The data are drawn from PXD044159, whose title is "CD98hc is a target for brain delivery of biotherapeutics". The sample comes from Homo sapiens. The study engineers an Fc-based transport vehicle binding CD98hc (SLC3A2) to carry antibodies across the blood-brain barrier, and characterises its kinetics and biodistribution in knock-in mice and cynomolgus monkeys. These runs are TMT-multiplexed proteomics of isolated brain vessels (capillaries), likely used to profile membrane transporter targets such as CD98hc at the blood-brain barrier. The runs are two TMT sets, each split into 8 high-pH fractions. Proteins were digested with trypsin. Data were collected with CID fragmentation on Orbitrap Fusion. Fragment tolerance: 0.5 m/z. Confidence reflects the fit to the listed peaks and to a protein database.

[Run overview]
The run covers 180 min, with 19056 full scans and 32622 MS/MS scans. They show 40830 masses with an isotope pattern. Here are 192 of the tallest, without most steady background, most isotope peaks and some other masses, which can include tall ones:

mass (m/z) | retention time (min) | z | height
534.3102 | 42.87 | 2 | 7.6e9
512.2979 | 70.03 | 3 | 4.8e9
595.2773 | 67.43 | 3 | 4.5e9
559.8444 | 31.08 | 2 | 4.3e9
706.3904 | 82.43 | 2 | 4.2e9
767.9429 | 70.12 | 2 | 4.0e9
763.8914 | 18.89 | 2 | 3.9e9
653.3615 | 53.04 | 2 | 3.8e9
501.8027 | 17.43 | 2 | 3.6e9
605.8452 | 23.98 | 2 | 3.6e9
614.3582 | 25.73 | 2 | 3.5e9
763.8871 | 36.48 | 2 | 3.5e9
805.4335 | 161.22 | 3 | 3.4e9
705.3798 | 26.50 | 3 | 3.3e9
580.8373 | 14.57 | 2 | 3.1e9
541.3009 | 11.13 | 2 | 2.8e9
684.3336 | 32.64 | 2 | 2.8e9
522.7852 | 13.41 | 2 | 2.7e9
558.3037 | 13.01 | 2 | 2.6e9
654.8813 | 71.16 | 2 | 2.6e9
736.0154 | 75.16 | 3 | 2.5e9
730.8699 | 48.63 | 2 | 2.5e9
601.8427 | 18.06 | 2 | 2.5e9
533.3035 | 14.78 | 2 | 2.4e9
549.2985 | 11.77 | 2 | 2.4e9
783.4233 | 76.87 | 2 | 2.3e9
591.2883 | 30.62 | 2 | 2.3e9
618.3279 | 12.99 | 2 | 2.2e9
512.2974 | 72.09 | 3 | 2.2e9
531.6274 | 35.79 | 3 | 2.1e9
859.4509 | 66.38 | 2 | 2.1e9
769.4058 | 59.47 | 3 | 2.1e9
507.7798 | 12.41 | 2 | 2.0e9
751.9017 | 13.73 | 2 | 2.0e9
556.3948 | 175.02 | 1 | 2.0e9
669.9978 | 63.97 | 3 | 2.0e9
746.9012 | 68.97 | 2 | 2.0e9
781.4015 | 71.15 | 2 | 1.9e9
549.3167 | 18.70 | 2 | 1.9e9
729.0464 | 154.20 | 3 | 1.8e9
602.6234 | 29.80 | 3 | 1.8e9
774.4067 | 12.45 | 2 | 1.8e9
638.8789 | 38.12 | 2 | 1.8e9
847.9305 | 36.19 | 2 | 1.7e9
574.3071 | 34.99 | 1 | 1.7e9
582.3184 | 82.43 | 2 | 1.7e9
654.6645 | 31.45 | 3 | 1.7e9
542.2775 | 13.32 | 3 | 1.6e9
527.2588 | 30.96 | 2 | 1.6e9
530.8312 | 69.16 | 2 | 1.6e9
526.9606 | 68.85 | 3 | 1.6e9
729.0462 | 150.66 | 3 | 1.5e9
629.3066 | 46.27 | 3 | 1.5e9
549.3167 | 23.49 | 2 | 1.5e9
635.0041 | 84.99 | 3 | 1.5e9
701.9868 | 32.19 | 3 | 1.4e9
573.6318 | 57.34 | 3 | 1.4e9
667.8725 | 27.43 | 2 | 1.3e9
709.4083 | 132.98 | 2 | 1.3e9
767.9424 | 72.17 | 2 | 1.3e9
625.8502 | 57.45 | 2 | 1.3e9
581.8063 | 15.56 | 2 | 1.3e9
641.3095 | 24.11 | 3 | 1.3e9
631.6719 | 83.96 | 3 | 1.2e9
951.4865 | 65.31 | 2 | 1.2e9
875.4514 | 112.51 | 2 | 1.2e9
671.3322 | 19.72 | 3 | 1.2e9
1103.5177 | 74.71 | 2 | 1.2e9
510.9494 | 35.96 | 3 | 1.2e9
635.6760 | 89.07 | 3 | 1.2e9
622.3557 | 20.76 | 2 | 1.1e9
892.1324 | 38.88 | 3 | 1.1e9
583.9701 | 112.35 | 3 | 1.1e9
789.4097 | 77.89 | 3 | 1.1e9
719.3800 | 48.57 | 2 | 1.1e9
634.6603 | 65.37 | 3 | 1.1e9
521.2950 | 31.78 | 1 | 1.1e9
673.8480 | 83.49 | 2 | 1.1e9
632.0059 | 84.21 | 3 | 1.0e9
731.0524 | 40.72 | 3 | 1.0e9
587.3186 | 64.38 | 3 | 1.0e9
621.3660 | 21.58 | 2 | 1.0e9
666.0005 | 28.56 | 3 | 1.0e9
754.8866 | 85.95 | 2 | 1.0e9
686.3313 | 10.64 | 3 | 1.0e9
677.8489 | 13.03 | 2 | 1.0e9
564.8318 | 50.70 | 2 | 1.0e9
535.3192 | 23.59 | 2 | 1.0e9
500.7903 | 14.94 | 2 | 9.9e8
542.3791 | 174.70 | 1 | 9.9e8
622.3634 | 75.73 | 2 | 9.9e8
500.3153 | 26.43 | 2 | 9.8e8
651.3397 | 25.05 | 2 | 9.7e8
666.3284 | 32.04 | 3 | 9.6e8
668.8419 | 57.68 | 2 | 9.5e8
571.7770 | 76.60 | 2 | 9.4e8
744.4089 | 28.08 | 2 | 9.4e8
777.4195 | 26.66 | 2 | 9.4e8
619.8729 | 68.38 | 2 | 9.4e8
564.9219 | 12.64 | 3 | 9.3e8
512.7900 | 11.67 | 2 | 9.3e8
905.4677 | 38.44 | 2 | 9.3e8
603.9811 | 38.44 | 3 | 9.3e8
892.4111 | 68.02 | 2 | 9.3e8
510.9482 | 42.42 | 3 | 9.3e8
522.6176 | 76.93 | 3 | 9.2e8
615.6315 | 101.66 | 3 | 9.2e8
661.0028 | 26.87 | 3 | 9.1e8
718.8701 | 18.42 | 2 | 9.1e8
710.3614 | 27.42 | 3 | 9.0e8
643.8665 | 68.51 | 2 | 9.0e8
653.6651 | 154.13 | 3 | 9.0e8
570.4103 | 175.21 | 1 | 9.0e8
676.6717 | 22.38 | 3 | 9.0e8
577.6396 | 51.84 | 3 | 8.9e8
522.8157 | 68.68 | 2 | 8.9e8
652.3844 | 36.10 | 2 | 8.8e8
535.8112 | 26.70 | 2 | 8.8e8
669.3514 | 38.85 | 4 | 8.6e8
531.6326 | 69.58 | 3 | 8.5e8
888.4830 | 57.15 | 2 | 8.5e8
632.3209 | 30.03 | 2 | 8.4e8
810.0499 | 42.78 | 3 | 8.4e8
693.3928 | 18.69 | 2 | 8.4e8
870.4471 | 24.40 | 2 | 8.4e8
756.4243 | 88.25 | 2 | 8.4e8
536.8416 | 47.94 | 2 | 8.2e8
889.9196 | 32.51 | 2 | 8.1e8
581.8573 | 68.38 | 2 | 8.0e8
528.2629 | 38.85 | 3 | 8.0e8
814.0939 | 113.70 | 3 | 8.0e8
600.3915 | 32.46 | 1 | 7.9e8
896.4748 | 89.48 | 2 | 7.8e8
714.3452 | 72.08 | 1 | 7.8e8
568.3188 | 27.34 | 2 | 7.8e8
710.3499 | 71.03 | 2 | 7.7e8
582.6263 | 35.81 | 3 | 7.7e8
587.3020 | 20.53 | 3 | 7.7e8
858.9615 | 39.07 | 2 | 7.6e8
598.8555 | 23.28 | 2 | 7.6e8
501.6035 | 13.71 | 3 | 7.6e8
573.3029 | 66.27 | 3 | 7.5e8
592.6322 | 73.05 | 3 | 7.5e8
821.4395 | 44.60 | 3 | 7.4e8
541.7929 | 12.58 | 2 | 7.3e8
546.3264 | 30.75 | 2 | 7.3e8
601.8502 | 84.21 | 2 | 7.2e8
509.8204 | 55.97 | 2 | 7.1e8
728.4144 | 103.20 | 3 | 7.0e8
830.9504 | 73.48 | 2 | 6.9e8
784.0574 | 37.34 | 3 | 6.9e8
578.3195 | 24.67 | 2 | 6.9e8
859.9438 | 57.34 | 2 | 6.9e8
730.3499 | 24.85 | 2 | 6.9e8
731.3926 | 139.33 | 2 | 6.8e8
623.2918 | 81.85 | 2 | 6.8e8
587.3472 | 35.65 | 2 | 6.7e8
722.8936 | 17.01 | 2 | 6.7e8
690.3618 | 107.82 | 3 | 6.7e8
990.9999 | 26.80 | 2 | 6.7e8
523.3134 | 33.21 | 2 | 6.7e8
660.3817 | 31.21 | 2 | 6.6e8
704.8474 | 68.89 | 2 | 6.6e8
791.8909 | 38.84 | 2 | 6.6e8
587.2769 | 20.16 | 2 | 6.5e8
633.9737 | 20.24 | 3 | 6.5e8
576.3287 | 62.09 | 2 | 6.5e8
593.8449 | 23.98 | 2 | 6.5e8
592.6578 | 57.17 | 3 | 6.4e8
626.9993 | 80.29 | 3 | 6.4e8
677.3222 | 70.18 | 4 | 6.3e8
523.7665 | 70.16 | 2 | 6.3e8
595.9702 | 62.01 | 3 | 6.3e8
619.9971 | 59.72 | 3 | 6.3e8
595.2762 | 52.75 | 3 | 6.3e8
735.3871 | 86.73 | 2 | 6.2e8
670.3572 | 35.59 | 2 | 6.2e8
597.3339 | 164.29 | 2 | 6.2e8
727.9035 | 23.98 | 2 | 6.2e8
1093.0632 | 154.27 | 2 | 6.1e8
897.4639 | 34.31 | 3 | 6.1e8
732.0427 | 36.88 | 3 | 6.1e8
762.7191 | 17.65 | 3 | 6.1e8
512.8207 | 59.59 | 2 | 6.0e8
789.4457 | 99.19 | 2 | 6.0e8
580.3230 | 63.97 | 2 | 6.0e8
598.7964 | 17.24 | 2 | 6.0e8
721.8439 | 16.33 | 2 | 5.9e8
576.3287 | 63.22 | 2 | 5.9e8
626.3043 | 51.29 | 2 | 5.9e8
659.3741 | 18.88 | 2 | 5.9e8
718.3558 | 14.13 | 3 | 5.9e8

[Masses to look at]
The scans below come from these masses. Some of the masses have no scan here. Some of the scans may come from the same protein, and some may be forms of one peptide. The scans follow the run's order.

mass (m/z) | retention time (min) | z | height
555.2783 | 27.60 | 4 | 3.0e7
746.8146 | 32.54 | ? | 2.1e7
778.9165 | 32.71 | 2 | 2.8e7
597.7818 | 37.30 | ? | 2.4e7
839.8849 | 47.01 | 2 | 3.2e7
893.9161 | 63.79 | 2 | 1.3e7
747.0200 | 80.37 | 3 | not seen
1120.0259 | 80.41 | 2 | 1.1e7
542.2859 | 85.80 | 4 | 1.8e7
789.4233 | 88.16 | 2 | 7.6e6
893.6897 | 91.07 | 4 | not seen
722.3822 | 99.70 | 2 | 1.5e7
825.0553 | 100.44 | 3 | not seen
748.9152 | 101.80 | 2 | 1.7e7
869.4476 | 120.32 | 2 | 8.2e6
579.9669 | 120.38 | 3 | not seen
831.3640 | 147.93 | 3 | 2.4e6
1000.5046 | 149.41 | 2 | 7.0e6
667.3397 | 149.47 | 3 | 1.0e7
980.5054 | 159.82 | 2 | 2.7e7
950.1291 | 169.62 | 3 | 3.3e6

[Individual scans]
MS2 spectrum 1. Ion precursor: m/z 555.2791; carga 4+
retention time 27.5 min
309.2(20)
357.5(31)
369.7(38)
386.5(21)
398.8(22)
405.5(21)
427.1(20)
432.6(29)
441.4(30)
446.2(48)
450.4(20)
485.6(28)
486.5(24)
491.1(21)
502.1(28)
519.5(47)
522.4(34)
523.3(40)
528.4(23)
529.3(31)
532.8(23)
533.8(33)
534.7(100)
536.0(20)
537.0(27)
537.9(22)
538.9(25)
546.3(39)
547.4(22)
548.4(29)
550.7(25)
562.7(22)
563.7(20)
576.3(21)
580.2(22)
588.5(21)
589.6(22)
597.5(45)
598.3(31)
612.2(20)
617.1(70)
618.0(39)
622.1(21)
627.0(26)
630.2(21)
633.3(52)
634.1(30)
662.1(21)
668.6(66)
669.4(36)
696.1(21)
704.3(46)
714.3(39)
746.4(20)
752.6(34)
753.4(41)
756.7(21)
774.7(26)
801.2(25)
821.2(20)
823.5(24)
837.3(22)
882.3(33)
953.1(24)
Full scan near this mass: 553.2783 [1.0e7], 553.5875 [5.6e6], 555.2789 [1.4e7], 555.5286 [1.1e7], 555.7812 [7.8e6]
Rank 1: (tmt)-EEEPPAAASHGQGWRPGGR
Conf.: confident
Not ruled out: none in contention
Ion assignments: {"446.2": "y13^3", "485.6": "y9^2", "534.7": "y16^3", "550.7": "prec-H2O^4", "617.1": "b3", "633.3": "y12^2", "668.6": "y13^2", "704.3": "y14^2", "714.3": "b4", "753.4": "y15^2", "801.2": "y16^2", "882.3": "b6"}

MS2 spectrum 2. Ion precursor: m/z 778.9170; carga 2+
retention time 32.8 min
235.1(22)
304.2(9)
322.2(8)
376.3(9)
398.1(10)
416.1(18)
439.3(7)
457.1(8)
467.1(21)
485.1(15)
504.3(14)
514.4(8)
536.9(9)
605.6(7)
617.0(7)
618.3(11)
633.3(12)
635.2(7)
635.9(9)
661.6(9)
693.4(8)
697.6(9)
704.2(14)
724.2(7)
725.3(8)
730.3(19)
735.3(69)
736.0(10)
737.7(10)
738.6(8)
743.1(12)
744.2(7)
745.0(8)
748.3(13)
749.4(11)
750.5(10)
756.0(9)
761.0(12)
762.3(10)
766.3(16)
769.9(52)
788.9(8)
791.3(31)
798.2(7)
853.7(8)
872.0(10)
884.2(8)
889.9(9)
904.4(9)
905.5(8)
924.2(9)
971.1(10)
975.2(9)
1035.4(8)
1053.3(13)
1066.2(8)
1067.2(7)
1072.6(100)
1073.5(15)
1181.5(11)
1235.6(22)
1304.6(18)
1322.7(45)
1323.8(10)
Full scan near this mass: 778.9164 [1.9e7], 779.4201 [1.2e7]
Rank 1: PHSYPALSAEQK(tmt)
Conf.: confident
Not ruled out: none in contention
Ion assignments: {"235.1": "b2", "322.2": "b3", "376.3": "y1", "457.1": "a4", "467.1": "b4-H2O", "485.1": "b4", "504.3": "y2", "536.9": "y8^2", "618.3": "y9^2", "633.3": "y3", "635.2": "b6-H2O", "730.3": "y11^2", "748.3": "b7-H2O", "766.3": "b7", "769.9": "prec-H2O^2", "791.3": "y5", "904.4": "y6", "1035.4": "b10-H2O", "1053.3": "b10", "1072.6": "y8", "1073.5": "y8+i", "1181.5": "b11", "1235.6": "y9", "1304.6": "y10-H2O", "1322.7": "y10", "1323.8": "y10+i"}

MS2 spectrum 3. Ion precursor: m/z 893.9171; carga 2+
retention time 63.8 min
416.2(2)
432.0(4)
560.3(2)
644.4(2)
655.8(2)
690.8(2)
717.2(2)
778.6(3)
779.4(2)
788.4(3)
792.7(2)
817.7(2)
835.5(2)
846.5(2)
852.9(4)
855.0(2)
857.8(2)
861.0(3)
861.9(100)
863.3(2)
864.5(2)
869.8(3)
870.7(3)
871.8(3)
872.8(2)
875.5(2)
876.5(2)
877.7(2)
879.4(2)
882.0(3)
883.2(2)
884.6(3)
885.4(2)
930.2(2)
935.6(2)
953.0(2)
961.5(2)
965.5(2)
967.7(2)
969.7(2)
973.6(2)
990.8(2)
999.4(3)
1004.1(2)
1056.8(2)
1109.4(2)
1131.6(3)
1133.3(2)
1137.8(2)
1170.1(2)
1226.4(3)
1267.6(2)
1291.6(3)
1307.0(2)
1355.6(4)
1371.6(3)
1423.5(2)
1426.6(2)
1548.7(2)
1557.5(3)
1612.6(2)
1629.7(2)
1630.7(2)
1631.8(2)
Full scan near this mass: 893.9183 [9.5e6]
Rank 1: (tmt)-WSGYM(ox)EGAVEAGER
Conf.: probable
Not ruled out: none in contention
Ion assignments: {"416.2": "b1", "432.0": "y4", "788.4": "y8", "999.4": "b6", "1109.4": "b8-H2O", "1226.4": "b9", "1355.6": "b10", "1371.6": "y13", "1426.6": "b11", "1612.6": "b13"}

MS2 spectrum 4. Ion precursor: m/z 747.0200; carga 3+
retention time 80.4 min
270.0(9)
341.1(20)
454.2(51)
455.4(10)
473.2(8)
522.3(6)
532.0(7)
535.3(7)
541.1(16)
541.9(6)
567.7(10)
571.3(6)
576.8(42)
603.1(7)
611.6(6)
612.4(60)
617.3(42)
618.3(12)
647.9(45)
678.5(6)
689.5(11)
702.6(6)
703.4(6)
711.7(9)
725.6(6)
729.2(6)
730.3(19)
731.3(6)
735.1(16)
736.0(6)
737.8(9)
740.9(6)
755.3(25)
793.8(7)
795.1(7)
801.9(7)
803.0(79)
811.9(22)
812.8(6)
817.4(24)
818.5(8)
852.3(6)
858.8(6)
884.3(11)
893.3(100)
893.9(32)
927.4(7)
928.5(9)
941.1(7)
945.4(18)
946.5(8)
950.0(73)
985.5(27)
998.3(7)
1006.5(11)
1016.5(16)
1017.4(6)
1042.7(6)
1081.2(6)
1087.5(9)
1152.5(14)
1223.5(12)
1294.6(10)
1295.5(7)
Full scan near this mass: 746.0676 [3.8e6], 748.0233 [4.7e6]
Rank 1: (tmt)-YEGSGEDGGAAAQSLYIANH
Conf.: confident
Not ruled out: none in contention
Ion assignments: {"270.0": "y2", "341.1": "y3", "454.2": "y4", "455.4": "y4+i", "473.2": "y8^2", "522.3": "b2", "535.3": "y10-H2O^2", "567.7": "b10-H2O^2", "576.8": "b10^2", "612.4": "b11^2", "617.3": "y5", "618.3": "y5+i", "647.9": "b12^2", "711.7": "b13^2", "730.3": "y6", "731.3": "y6+i", "755.3": "b14^2", "803.0": "b15-H2O^2", "811.9": "b15^2", "817.4": "y7", "818.5": "y7+i", "852.3": "b6", "884.3": "b16-H2O^2", "893.3": "b16^2", "927.4": "y8-H2O", "941.1": "b17-H2O^2", "945.4": "y8", "946.5": "y8+i", "950.0": "b17^2", "985.5": "b18^2", "1006.5": "b8-H2O", "1016.5": "y9", "1017.4": "y9+i", "1087.5": "y10", "1152.5": "b10", "1223.5": "b11", "1294.6": "b12", "1295.5": "b12+i"}

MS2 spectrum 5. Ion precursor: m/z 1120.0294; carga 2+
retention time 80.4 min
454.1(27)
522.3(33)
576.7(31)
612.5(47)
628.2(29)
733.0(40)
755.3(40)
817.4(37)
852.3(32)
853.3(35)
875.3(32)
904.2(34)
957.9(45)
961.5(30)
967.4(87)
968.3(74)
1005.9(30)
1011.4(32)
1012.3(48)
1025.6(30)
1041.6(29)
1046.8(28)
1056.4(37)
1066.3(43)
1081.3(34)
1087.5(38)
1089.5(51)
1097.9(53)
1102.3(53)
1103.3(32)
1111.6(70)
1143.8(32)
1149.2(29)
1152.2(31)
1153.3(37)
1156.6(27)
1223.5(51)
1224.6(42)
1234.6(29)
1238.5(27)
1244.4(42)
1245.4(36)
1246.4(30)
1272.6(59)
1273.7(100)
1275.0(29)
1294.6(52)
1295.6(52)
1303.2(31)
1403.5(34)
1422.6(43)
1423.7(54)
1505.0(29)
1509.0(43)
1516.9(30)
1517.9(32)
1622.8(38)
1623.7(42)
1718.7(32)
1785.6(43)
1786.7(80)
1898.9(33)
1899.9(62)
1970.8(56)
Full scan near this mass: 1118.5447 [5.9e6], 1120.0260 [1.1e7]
The same neutral mass as scan 4, in a different charge state and at about the same time. The peaks in common include scan 4's b2, b6, b11, b12, y4, y7 and y10.
Rank 1: (tmt)-YEGSGEDGGAAAQSLYIANH
Conf.: confident
Not ruled out: none in contention
Ion assignments: {"454.1": "y4", "522.3": "b2", "628.2": "y13-H2O^2 or y13-NH3^2", "817.4": "y7", "852.3": "b6", "967.4": "b7", "1081.3": "b9", "1087.5": "y10", "1223.5": "b11", "1224.6": "b11+i", "1272.6": "y13", "1294.6": "b12", "1295.6": "b12+i", "1422.6": "b13", "1622.8": "b15", "1623.7": "b15+i", "1898.9": "b17"}

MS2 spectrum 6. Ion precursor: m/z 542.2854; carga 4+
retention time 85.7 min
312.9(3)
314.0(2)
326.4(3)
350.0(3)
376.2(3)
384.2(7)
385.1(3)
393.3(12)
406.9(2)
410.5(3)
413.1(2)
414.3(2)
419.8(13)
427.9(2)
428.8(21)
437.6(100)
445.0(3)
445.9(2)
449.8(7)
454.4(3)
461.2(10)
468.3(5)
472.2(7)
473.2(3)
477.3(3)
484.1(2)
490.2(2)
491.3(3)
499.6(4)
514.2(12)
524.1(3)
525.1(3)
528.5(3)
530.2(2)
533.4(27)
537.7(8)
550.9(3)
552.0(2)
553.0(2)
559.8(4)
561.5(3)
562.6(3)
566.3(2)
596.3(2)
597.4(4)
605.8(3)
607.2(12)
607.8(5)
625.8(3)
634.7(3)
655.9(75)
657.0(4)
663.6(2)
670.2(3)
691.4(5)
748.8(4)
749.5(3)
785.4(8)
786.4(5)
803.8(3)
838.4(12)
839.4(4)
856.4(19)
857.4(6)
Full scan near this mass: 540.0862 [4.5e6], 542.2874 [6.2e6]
Rank 1: (tmt)-EIPTDAPWEAQHADK(tmt)
Conf.: confident
Not ruled out: none in contention
Ion assignments: {"376.2": "y1", "393.3": "b5^2", "428.8": "b6^2", "437.6": "y9^3", "461.2": "y10^3", "472.2": "b2", "491.3": "y2", "514.2": "y7^2", "533.4": "y12^3", "607.2": "y8^2", "655.9": "y9^2", "785.4": "b5", "786.4": "b5+i", "838.4": "b13^2 or b6-H2O", "856.4": "b6", "857.4": "b6+i"}

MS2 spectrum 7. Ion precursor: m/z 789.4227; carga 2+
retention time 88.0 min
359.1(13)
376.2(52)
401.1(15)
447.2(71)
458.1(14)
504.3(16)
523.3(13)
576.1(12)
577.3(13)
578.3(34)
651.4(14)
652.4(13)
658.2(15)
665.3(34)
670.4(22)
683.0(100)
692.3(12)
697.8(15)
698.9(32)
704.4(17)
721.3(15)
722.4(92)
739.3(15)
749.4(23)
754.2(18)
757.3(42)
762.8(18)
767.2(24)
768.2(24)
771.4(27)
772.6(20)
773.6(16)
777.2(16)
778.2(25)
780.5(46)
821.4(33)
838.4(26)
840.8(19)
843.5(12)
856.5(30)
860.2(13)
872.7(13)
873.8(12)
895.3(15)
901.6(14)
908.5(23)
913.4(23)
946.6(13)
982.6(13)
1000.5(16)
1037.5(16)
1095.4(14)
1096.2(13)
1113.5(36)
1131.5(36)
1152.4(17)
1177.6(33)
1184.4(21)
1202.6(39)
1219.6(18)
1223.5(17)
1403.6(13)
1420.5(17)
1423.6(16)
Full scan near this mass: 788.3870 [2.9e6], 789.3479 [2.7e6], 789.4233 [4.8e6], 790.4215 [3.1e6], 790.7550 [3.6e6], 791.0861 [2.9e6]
Rank 1: GILAADESVGSMAK(tmt)
Conf.: confident
Not ruled out: none in contention
Ion assignments: {"376.2": "y1", "447.2": "y2", "523.3": "b6-H2O", "578.3": "y3", "665.3": "y4", "670.4": "b7", "704.4": "y5-H2O or y12^2", "722.4": "y5", "739.3": "b8-H2O", "757.3": "b8", "780.5": "prec-H2O^2", "821.4": "y6", "838.4": "b9-H2O", "856.5": "b9", "908.5": "y7", "913.4": "b10", "1000.5": "b11", "1037.5": "y8", "1113.5": "b12-H2O", "1131.5": "b12", "1202.6": "b13", "1223.5": "y10"}

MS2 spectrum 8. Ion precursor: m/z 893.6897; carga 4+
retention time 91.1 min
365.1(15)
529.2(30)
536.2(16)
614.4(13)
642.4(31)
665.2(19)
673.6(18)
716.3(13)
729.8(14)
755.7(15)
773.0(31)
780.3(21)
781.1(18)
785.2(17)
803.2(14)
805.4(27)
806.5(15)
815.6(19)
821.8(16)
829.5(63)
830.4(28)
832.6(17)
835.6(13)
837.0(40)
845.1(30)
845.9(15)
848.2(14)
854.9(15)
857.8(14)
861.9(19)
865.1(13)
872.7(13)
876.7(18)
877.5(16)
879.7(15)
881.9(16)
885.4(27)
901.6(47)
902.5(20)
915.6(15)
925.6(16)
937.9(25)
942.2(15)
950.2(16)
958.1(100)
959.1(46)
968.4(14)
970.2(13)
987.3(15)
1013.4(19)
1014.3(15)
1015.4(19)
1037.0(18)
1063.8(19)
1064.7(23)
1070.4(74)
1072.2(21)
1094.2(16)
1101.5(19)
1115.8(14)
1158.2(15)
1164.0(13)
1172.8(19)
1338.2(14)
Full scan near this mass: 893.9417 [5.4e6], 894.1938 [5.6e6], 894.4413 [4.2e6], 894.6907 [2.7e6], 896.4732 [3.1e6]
Rank 1: LNHPVTHVDQSSDNIIIETLNHEHYEC(cam)K(tmt)
Conf.: confident
Not ruled out: none in contention
Ion assignments: {"365.1": "b3", "536.2": "y2", "665.2": "y3", "773.0": "b14^2", "829.5": "b15^2", "845.1": "y11^2", "901.6": "y12^2", "958.1": "y13^2", "1013.4": "b9", "1014.3": "b9+i", "1115.8": "y26^3", "1172.8": "y17^2"}

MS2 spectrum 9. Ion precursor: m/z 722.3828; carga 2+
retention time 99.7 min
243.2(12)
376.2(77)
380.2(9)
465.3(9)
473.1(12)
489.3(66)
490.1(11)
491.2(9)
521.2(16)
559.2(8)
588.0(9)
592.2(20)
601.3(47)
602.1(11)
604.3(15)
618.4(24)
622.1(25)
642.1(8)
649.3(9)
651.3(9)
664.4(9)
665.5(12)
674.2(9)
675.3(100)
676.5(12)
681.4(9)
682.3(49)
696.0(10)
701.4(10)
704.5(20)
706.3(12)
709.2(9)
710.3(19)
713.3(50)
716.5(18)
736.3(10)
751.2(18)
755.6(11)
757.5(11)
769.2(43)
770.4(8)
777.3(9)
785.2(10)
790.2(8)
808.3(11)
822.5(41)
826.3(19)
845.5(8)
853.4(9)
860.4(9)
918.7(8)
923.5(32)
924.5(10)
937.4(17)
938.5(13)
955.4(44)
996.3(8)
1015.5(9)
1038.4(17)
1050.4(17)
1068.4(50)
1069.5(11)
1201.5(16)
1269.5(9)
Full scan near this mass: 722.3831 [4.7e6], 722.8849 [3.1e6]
Rank 1: IEYDTFGELK(tmt)
Conf.: confident
Not ruled out: none in contention
Ion assignments: {"243.2": "b2", "376.2": "y1", "489.3": "y2", "490.1": "y2+i", "521.2": "b4", "601.3": "y8^2", "604.3": "b5-H2O", "618.4": "y3", "622.1": "b5", "675.3": "y4", "676.5": "y4+i", "713.3": "prec-H2O^2", "751.2": "b6-H2O", "769.2": "b6", "770.4": "b6+i", "808.3": "b7-H2O", "822.5": "y5", "826.3": "b7", "923.5": "y6", "924.5": "y6+i", "937.4": "b8-H2O", "938.5": "b8-H2O+i", "955.4": "b8", "1038.4": "y7", "1050.4": "b9-H2O", "1068.4": "b9", "1069.5": "b9+i", "1201.5": "y8"}

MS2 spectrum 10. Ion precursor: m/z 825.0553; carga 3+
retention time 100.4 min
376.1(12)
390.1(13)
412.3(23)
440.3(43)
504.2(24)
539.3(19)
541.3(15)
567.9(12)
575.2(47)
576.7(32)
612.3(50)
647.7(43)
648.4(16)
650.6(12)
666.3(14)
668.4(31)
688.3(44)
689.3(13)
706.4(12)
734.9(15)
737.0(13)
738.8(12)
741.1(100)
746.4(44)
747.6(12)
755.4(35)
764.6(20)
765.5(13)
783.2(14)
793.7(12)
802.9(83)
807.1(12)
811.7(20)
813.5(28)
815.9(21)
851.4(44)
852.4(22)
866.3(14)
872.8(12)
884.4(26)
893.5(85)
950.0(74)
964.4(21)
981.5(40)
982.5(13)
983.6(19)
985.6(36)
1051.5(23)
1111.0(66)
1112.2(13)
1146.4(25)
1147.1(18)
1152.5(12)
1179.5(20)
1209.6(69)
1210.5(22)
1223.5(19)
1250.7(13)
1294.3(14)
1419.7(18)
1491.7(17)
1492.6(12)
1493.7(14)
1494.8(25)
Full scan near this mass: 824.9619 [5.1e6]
Relative to scan 5, this peptide measures about 234.10 Da heavier. The peaks in common include that scan's b11. Shifted by that mass: scan 5's y4 to 688.3 (y6 here), y7 to 1051.5 (y9 here).
Rank 1: (tmt)-YEGSGEDGGAAAQSLYIANHAY
Conf.: confident
Not ruled out: none in contention
Ion assignments: {"390.1": "y3", "504.2": "y4", "575.2": "y5", "576.7": "b10^2", "612.3": "b11^2", "647.7": "b12^2", "666.3": "b4", "688.3": "y6", "689.3": "y6+i", "746.4": "b14-H2O^2", "755.4": "b14^2", "811.7": "y16^2 or b15^2", "851.4": "y7", "884.4": "b16-H2O^2", "893.5": "b16^2", "950.0": "b17^2", "964.4": "y8", "985.6": "b18^2", "1051.5": "y9", "1111.0": "b20^2", "1152.5": "b10", "1179.5": "y10", "1223.5": "b11", "1250.7": "y11"}

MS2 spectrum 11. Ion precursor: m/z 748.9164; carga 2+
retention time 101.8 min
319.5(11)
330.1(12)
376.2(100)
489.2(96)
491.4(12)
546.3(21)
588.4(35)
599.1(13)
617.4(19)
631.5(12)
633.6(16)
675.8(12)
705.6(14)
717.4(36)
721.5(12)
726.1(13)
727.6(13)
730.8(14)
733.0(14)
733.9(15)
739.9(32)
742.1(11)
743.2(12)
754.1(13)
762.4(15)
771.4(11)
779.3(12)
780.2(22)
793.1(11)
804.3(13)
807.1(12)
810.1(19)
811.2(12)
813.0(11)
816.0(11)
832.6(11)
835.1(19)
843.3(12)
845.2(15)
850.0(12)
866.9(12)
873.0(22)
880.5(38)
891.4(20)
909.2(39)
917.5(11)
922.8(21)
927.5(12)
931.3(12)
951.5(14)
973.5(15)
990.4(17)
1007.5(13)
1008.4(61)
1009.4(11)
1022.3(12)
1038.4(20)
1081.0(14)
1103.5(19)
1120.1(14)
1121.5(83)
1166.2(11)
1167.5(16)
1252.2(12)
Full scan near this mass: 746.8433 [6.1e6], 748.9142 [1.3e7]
Rank 1: MVVESAYEVIK(tmt)
Conf.: confident
Not ruled out: none in contention
Ion assignments: {"330.1": "b3", "376.2": "y1", "489.2": "y2", "588.4": "y3", "599.1": "b6-H2O", "717.4": "y4", "739.9": "prec-H2O^2", "880.5": "y5", "909.2": "b8", "951.5": "y6", "990.4": "b9-H2O", "1008.4": "b9", "1009.4": "b9+i", "1103.5": "b10-H2O", "1121.5": "b10", "1167.5": "y8"}

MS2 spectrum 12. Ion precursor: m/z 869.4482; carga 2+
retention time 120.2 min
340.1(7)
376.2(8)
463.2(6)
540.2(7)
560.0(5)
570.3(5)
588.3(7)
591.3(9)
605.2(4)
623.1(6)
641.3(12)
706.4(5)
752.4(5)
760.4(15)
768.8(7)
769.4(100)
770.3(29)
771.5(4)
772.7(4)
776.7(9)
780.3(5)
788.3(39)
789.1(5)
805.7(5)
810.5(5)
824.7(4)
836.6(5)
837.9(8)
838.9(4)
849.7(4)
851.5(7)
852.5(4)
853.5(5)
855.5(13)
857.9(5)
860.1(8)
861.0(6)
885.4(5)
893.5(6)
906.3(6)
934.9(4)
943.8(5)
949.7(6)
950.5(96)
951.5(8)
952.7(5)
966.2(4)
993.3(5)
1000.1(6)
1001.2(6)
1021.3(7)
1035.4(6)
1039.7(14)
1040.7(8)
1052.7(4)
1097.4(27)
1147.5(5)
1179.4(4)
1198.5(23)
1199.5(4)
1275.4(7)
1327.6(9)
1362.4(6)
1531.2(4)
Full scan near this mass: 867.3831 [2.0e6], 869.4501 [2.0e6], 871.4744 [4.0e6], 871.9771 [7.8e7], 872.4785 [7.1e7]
Rank 1: AEPLETFPFDQSK(tmt)
Conf.: confident
Not ruled out: none in contention
Ion assignments: {"376.2": "y1", "463.2": "y2", "540.2": "b5", "591.3": "y3", "623.1": "b6-H2O", "641.3": "b6", "706.4": "y4", "760.4": "y11-H2O^2 or a7", "769.4": "y11^2", "788.3": "b7", "853.5": "y5", "885.4": "b8", "950.5": "y6", "951.5": "y6+i", "1097.4": "y7", "1147.5": "b10", "1198.5": "y8", "1199.5": "y8+i", "1275.4": "b11", "1327.6": "y9", "1362.4": "b12"}

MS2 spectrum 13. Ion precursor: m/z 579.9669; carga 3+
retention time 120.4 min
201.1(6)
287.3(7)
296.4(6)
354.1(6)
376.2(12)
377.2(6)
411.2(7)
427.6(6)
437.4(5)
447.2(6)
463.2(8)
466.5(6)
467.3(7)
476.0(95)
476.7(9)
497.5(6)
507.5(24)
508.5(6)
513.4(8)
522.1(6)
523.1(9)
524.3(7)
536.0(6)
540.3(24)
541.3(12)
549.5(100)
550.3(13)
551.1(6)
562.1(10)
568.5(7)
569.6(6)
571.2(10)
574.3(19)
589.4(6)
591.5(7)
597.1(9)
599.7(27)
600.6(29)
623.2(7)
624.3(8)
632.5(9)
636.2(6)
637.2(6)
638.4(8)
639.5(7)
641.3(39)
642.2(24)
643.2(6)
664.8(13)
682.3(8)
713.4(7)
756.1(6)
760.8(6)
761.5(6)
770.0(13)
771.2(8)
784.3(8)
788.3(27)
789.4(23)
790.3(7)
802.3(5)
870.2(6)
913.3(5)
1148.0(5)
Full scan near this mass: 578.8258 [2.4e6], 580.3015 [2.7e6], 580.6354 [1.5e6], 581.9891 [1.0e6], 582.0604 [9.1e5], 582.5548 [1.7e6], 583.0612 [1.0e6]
Same neutral mass as scan 12, at another charge and at about the same time. Shared peaks include that scan's b5, b6, b7, y1 and y2.
Rank 1: AEPLETFPFDQSK(tmt)
Conf.: confident
Not ruled out: none in contention
Ion assignments: {"201.1": "b2", "376.2": "y1", "411.2": "b4", "463.2": "y2", "476.0": "y6^2", "540.3": "b5", "549.5": "y7^2", "599.7": "y8^2", "638.4": "b11^2", "641.3": "b6", "664.8": "y9^2", "682.3": "b12^2", "788.3": "b7"}

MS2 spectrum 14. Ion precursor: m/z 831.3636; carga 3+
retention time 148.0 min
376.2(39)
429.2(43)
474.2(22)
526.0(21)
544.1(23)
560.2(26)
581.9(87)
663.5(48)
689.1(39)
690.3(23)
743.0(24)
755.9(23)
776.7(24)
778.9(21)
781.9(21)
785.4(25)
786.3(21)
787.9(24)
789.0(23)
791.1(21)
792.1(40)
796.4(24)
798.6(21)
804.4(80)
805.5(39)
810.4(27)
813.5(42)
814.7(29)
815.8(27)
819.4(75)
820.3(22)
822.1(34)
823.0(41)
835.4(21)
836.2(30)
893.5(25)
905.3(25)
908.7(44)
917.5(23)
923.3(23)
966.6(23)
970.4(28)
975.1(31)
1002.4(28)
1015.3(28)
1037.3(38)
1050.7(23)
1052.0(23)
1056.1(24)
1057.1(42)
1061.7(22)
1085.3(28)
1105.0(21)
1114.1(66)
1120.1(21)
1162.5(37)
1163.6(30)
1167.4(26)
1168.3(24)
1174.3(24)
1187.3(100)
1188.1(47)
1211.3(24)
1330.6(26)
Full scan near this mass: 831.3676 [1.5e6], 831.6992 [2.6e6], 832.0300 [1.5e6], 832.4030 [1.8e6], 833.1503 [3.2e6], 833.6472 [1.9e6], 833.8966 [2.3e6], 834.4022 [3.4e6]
Rank 1: (tmt)-AQPYDPNFYDETYDYGGFT
Conf.: confident
Not ruled out: none in contention
Ion assignments: {"429.2": "b2", "526.0": "b3 or y5-H2O", "544.1": "y5", "663.5": "b9^2", "689.1": "b4", "690.3": "b4+i", "785.4": "b11^2", "804.4": "b5", "805.5": "b5+i", "822.1": "y7", "905.3": "y8-H2O", "917.5": "b13^2", "923.3": "y8", "975.1": "b14^2", "1015.3": "b7", "1085.3": "b16^2", "1162.5": "b8", "1163.6": "b8+i", "1167.4": "y10", "1168.3": "y10+i", "1187.3": "b18^2"}

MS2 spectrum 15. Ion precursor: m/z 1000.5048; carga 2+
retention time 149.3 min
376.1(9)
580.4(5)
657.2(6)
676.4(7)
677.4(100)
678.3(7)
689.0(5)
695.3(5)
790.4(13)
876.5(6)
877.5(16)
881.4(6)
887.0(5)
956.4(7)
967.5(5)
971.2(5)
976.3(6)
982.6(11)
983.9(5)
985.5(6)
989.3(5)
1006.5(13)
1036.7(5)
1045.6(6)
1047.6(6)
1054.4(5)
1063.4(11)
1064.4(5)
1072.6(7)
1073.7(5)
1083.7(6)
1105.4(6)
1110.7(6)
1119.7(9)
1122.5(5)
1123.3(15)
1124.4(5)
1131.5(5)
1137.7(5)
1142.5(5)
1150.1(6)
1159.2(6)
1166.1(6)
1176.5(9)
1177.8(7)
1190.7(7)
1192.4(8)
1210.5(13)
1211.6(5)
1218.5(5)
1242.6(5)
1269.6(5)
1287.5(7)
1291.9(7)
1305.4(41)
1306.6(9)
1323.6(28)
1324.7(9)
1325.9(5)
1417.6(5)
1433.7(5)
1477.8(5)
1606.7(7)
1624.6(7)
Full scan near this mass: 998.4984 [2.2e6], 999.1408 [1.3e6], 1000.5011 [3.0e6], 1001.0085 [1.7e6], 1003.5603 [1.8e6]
Rank 1: SDYISDEALESLPGFK(tmt)
Conf.: confident
Not ruled out: none in contention
Ion assignments: {"376.1": "y1", "580.4": "y3", "677.4": "y4", "678.3": "y4+i", "790.4": "y5", "877.5": "y6", "881.4": "b8", "976.3": "b9-H2O", "1006.5": "y7", "1105.4": "b10-H2O", "1119.7": "y8", "1123.3": "b10", "1124.4": "b10+i", "1190.7": "y9", "1192.4": "b11-H2O", "1210.5": "b11", "1211.6": "b11+i", "1305.4": "b12-H2O", "1306.6": "b12-H2O+i", "1323.6": "b12", "1324.7": "b12+i", "1417.6": "y11-NH3", "1477.8": "b14", "1606.7": "b15-H2O", "1624.6": "b15"}

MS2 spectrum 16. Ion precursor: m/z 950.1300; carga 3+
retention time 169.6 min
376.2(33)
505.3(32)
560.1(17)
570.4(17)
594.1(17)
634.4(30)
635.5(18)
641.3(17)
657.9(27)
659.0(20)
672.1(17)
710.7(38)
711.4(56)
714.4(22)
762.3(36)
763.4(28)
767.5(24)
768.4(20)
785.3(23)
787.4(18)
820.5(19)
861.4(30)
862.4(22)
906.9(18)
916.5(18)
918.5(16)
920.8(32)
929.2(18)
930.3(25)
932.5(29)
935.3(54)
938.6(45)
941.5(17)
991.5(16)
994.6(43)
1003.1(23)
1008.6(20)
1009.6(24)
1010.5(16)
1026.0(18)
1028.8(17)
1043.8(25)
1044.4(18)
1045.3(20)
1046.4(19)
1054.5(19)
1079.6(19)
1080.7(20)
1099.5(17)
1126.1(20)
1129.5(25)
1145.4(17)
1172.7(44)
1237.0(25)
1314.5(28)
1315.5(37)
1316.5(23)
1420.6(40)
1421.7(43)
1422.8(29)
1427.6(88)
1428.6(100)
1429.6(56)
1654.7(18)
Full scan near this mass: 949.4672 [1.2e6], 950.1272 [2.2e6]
Rank 1: (tmt)-YTFN(deam)EDEGELPEWFVQEEK(tmt)
Conf.: likely
Not ruled out: none in contention
Ion assignments: {"376.2": "y1", "505.3": "y2", "634.4": "y3", "641.3": "b3", "710.7": "y9^2", "762.3": "y4", "767.5": "y10^2", "861.4": "y5", "920.8": "b13^2", "991.5": "y6-NH3", "994.6": "b14^2", "1008.6": "y6", "1044.4": "b15^2", "1129.5": "b7", "1172.7": "b17^2", "1237.0": "b18^2", "1315.5": "b9", "1316.5": "b9+i", "1420.6": "y9", "1421.7": "y9+i", "1428.6": "b10", "1429.6": "b10+i", "1654.7": "b12"}

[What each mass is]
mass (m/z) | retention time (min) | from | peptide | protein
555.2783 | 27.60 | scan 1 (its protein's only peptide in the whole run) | (tmt)-EEEPPAAASHGQGWRPGGR | BSCL2 (rests on one peptide)
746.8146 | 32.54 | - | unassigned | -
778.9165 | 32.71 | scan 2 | PHSYPALSAEQK(tmt) | ALDOC
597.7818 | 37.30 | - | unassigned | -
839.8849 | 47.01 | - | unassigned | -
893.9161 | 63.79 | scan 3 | (tmt)-WSGYM(ox)EGAVEAGER | MAOA (or a close relative)
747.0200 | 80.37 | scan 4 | (tmt)-YEGSGEDGGAAAQSLYIANH | ALDOC
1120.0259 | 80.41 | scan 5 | (tmt)-YEGSGEDGGAAAQSLYIANH | ALDOC
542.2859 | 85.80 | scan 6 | (tmt)-EIPTDAPWEAQHADK(tmt) | MAOA
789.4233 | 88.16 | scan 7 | GILAADESVGSMAK(tmt) | ALDOC
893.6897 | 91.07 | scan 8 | LNHPVTHVDQSSDNIIIETLNHEHYEC(cam)K(tmt) | MAOA
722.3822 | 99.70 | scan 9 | IEYDTFGELK(tmt) | FH
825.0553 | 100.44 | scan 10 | (tmt)-YEGSGEDGGAAAQSLYIANHAY | ALDOC
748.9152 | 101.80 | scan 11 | MVVESAYEVIK(tmt) | LDHB
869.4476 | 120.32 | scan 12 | AEPLETFPFDQSK(tmt) | SQOR
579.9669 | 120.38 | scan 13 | AEPLETFPFDQSK(tmt) | SQOR
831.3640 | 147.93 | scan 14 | (tmt)-AQPYDPNFYDETYDYGGFT | HNRNPK
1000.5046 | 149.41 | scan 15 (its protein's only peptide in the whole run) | SDYISDEALESLPGFK(tmt) | ENPP6 (rests on one peptide)
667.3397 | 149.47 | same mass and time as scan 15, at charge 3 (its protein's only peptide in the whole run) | SDYISDEALESLPGFK(tmt) | ENPP6 (rests on one peptide)
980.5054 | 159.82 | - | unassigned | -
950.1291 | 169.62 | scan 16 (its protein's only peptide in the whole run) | (tmt)-YTFN(deam)EDEGELPEWFVQEEK(tmt) (uncertain) | FTSJ3, if the peptide is right (rests on one peptide)

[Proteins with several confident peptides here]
- Scans 2, 4, 5, 7 and 10: 4 peptides of Fructose-bisphosphate aldolase C (ALDOC, P09972). These scans cover residues 2-13, 29-42 and 343-364 of its 364 residues.
- Scans 3, 6 and 8: 3 peptides of Amine oxidase [flavin-containing] A (MAOA, P21397). These scans cover residues 137-151, 240-267 and 441-454 of its 527 residues. 1 of the peptides could also come from a close relative.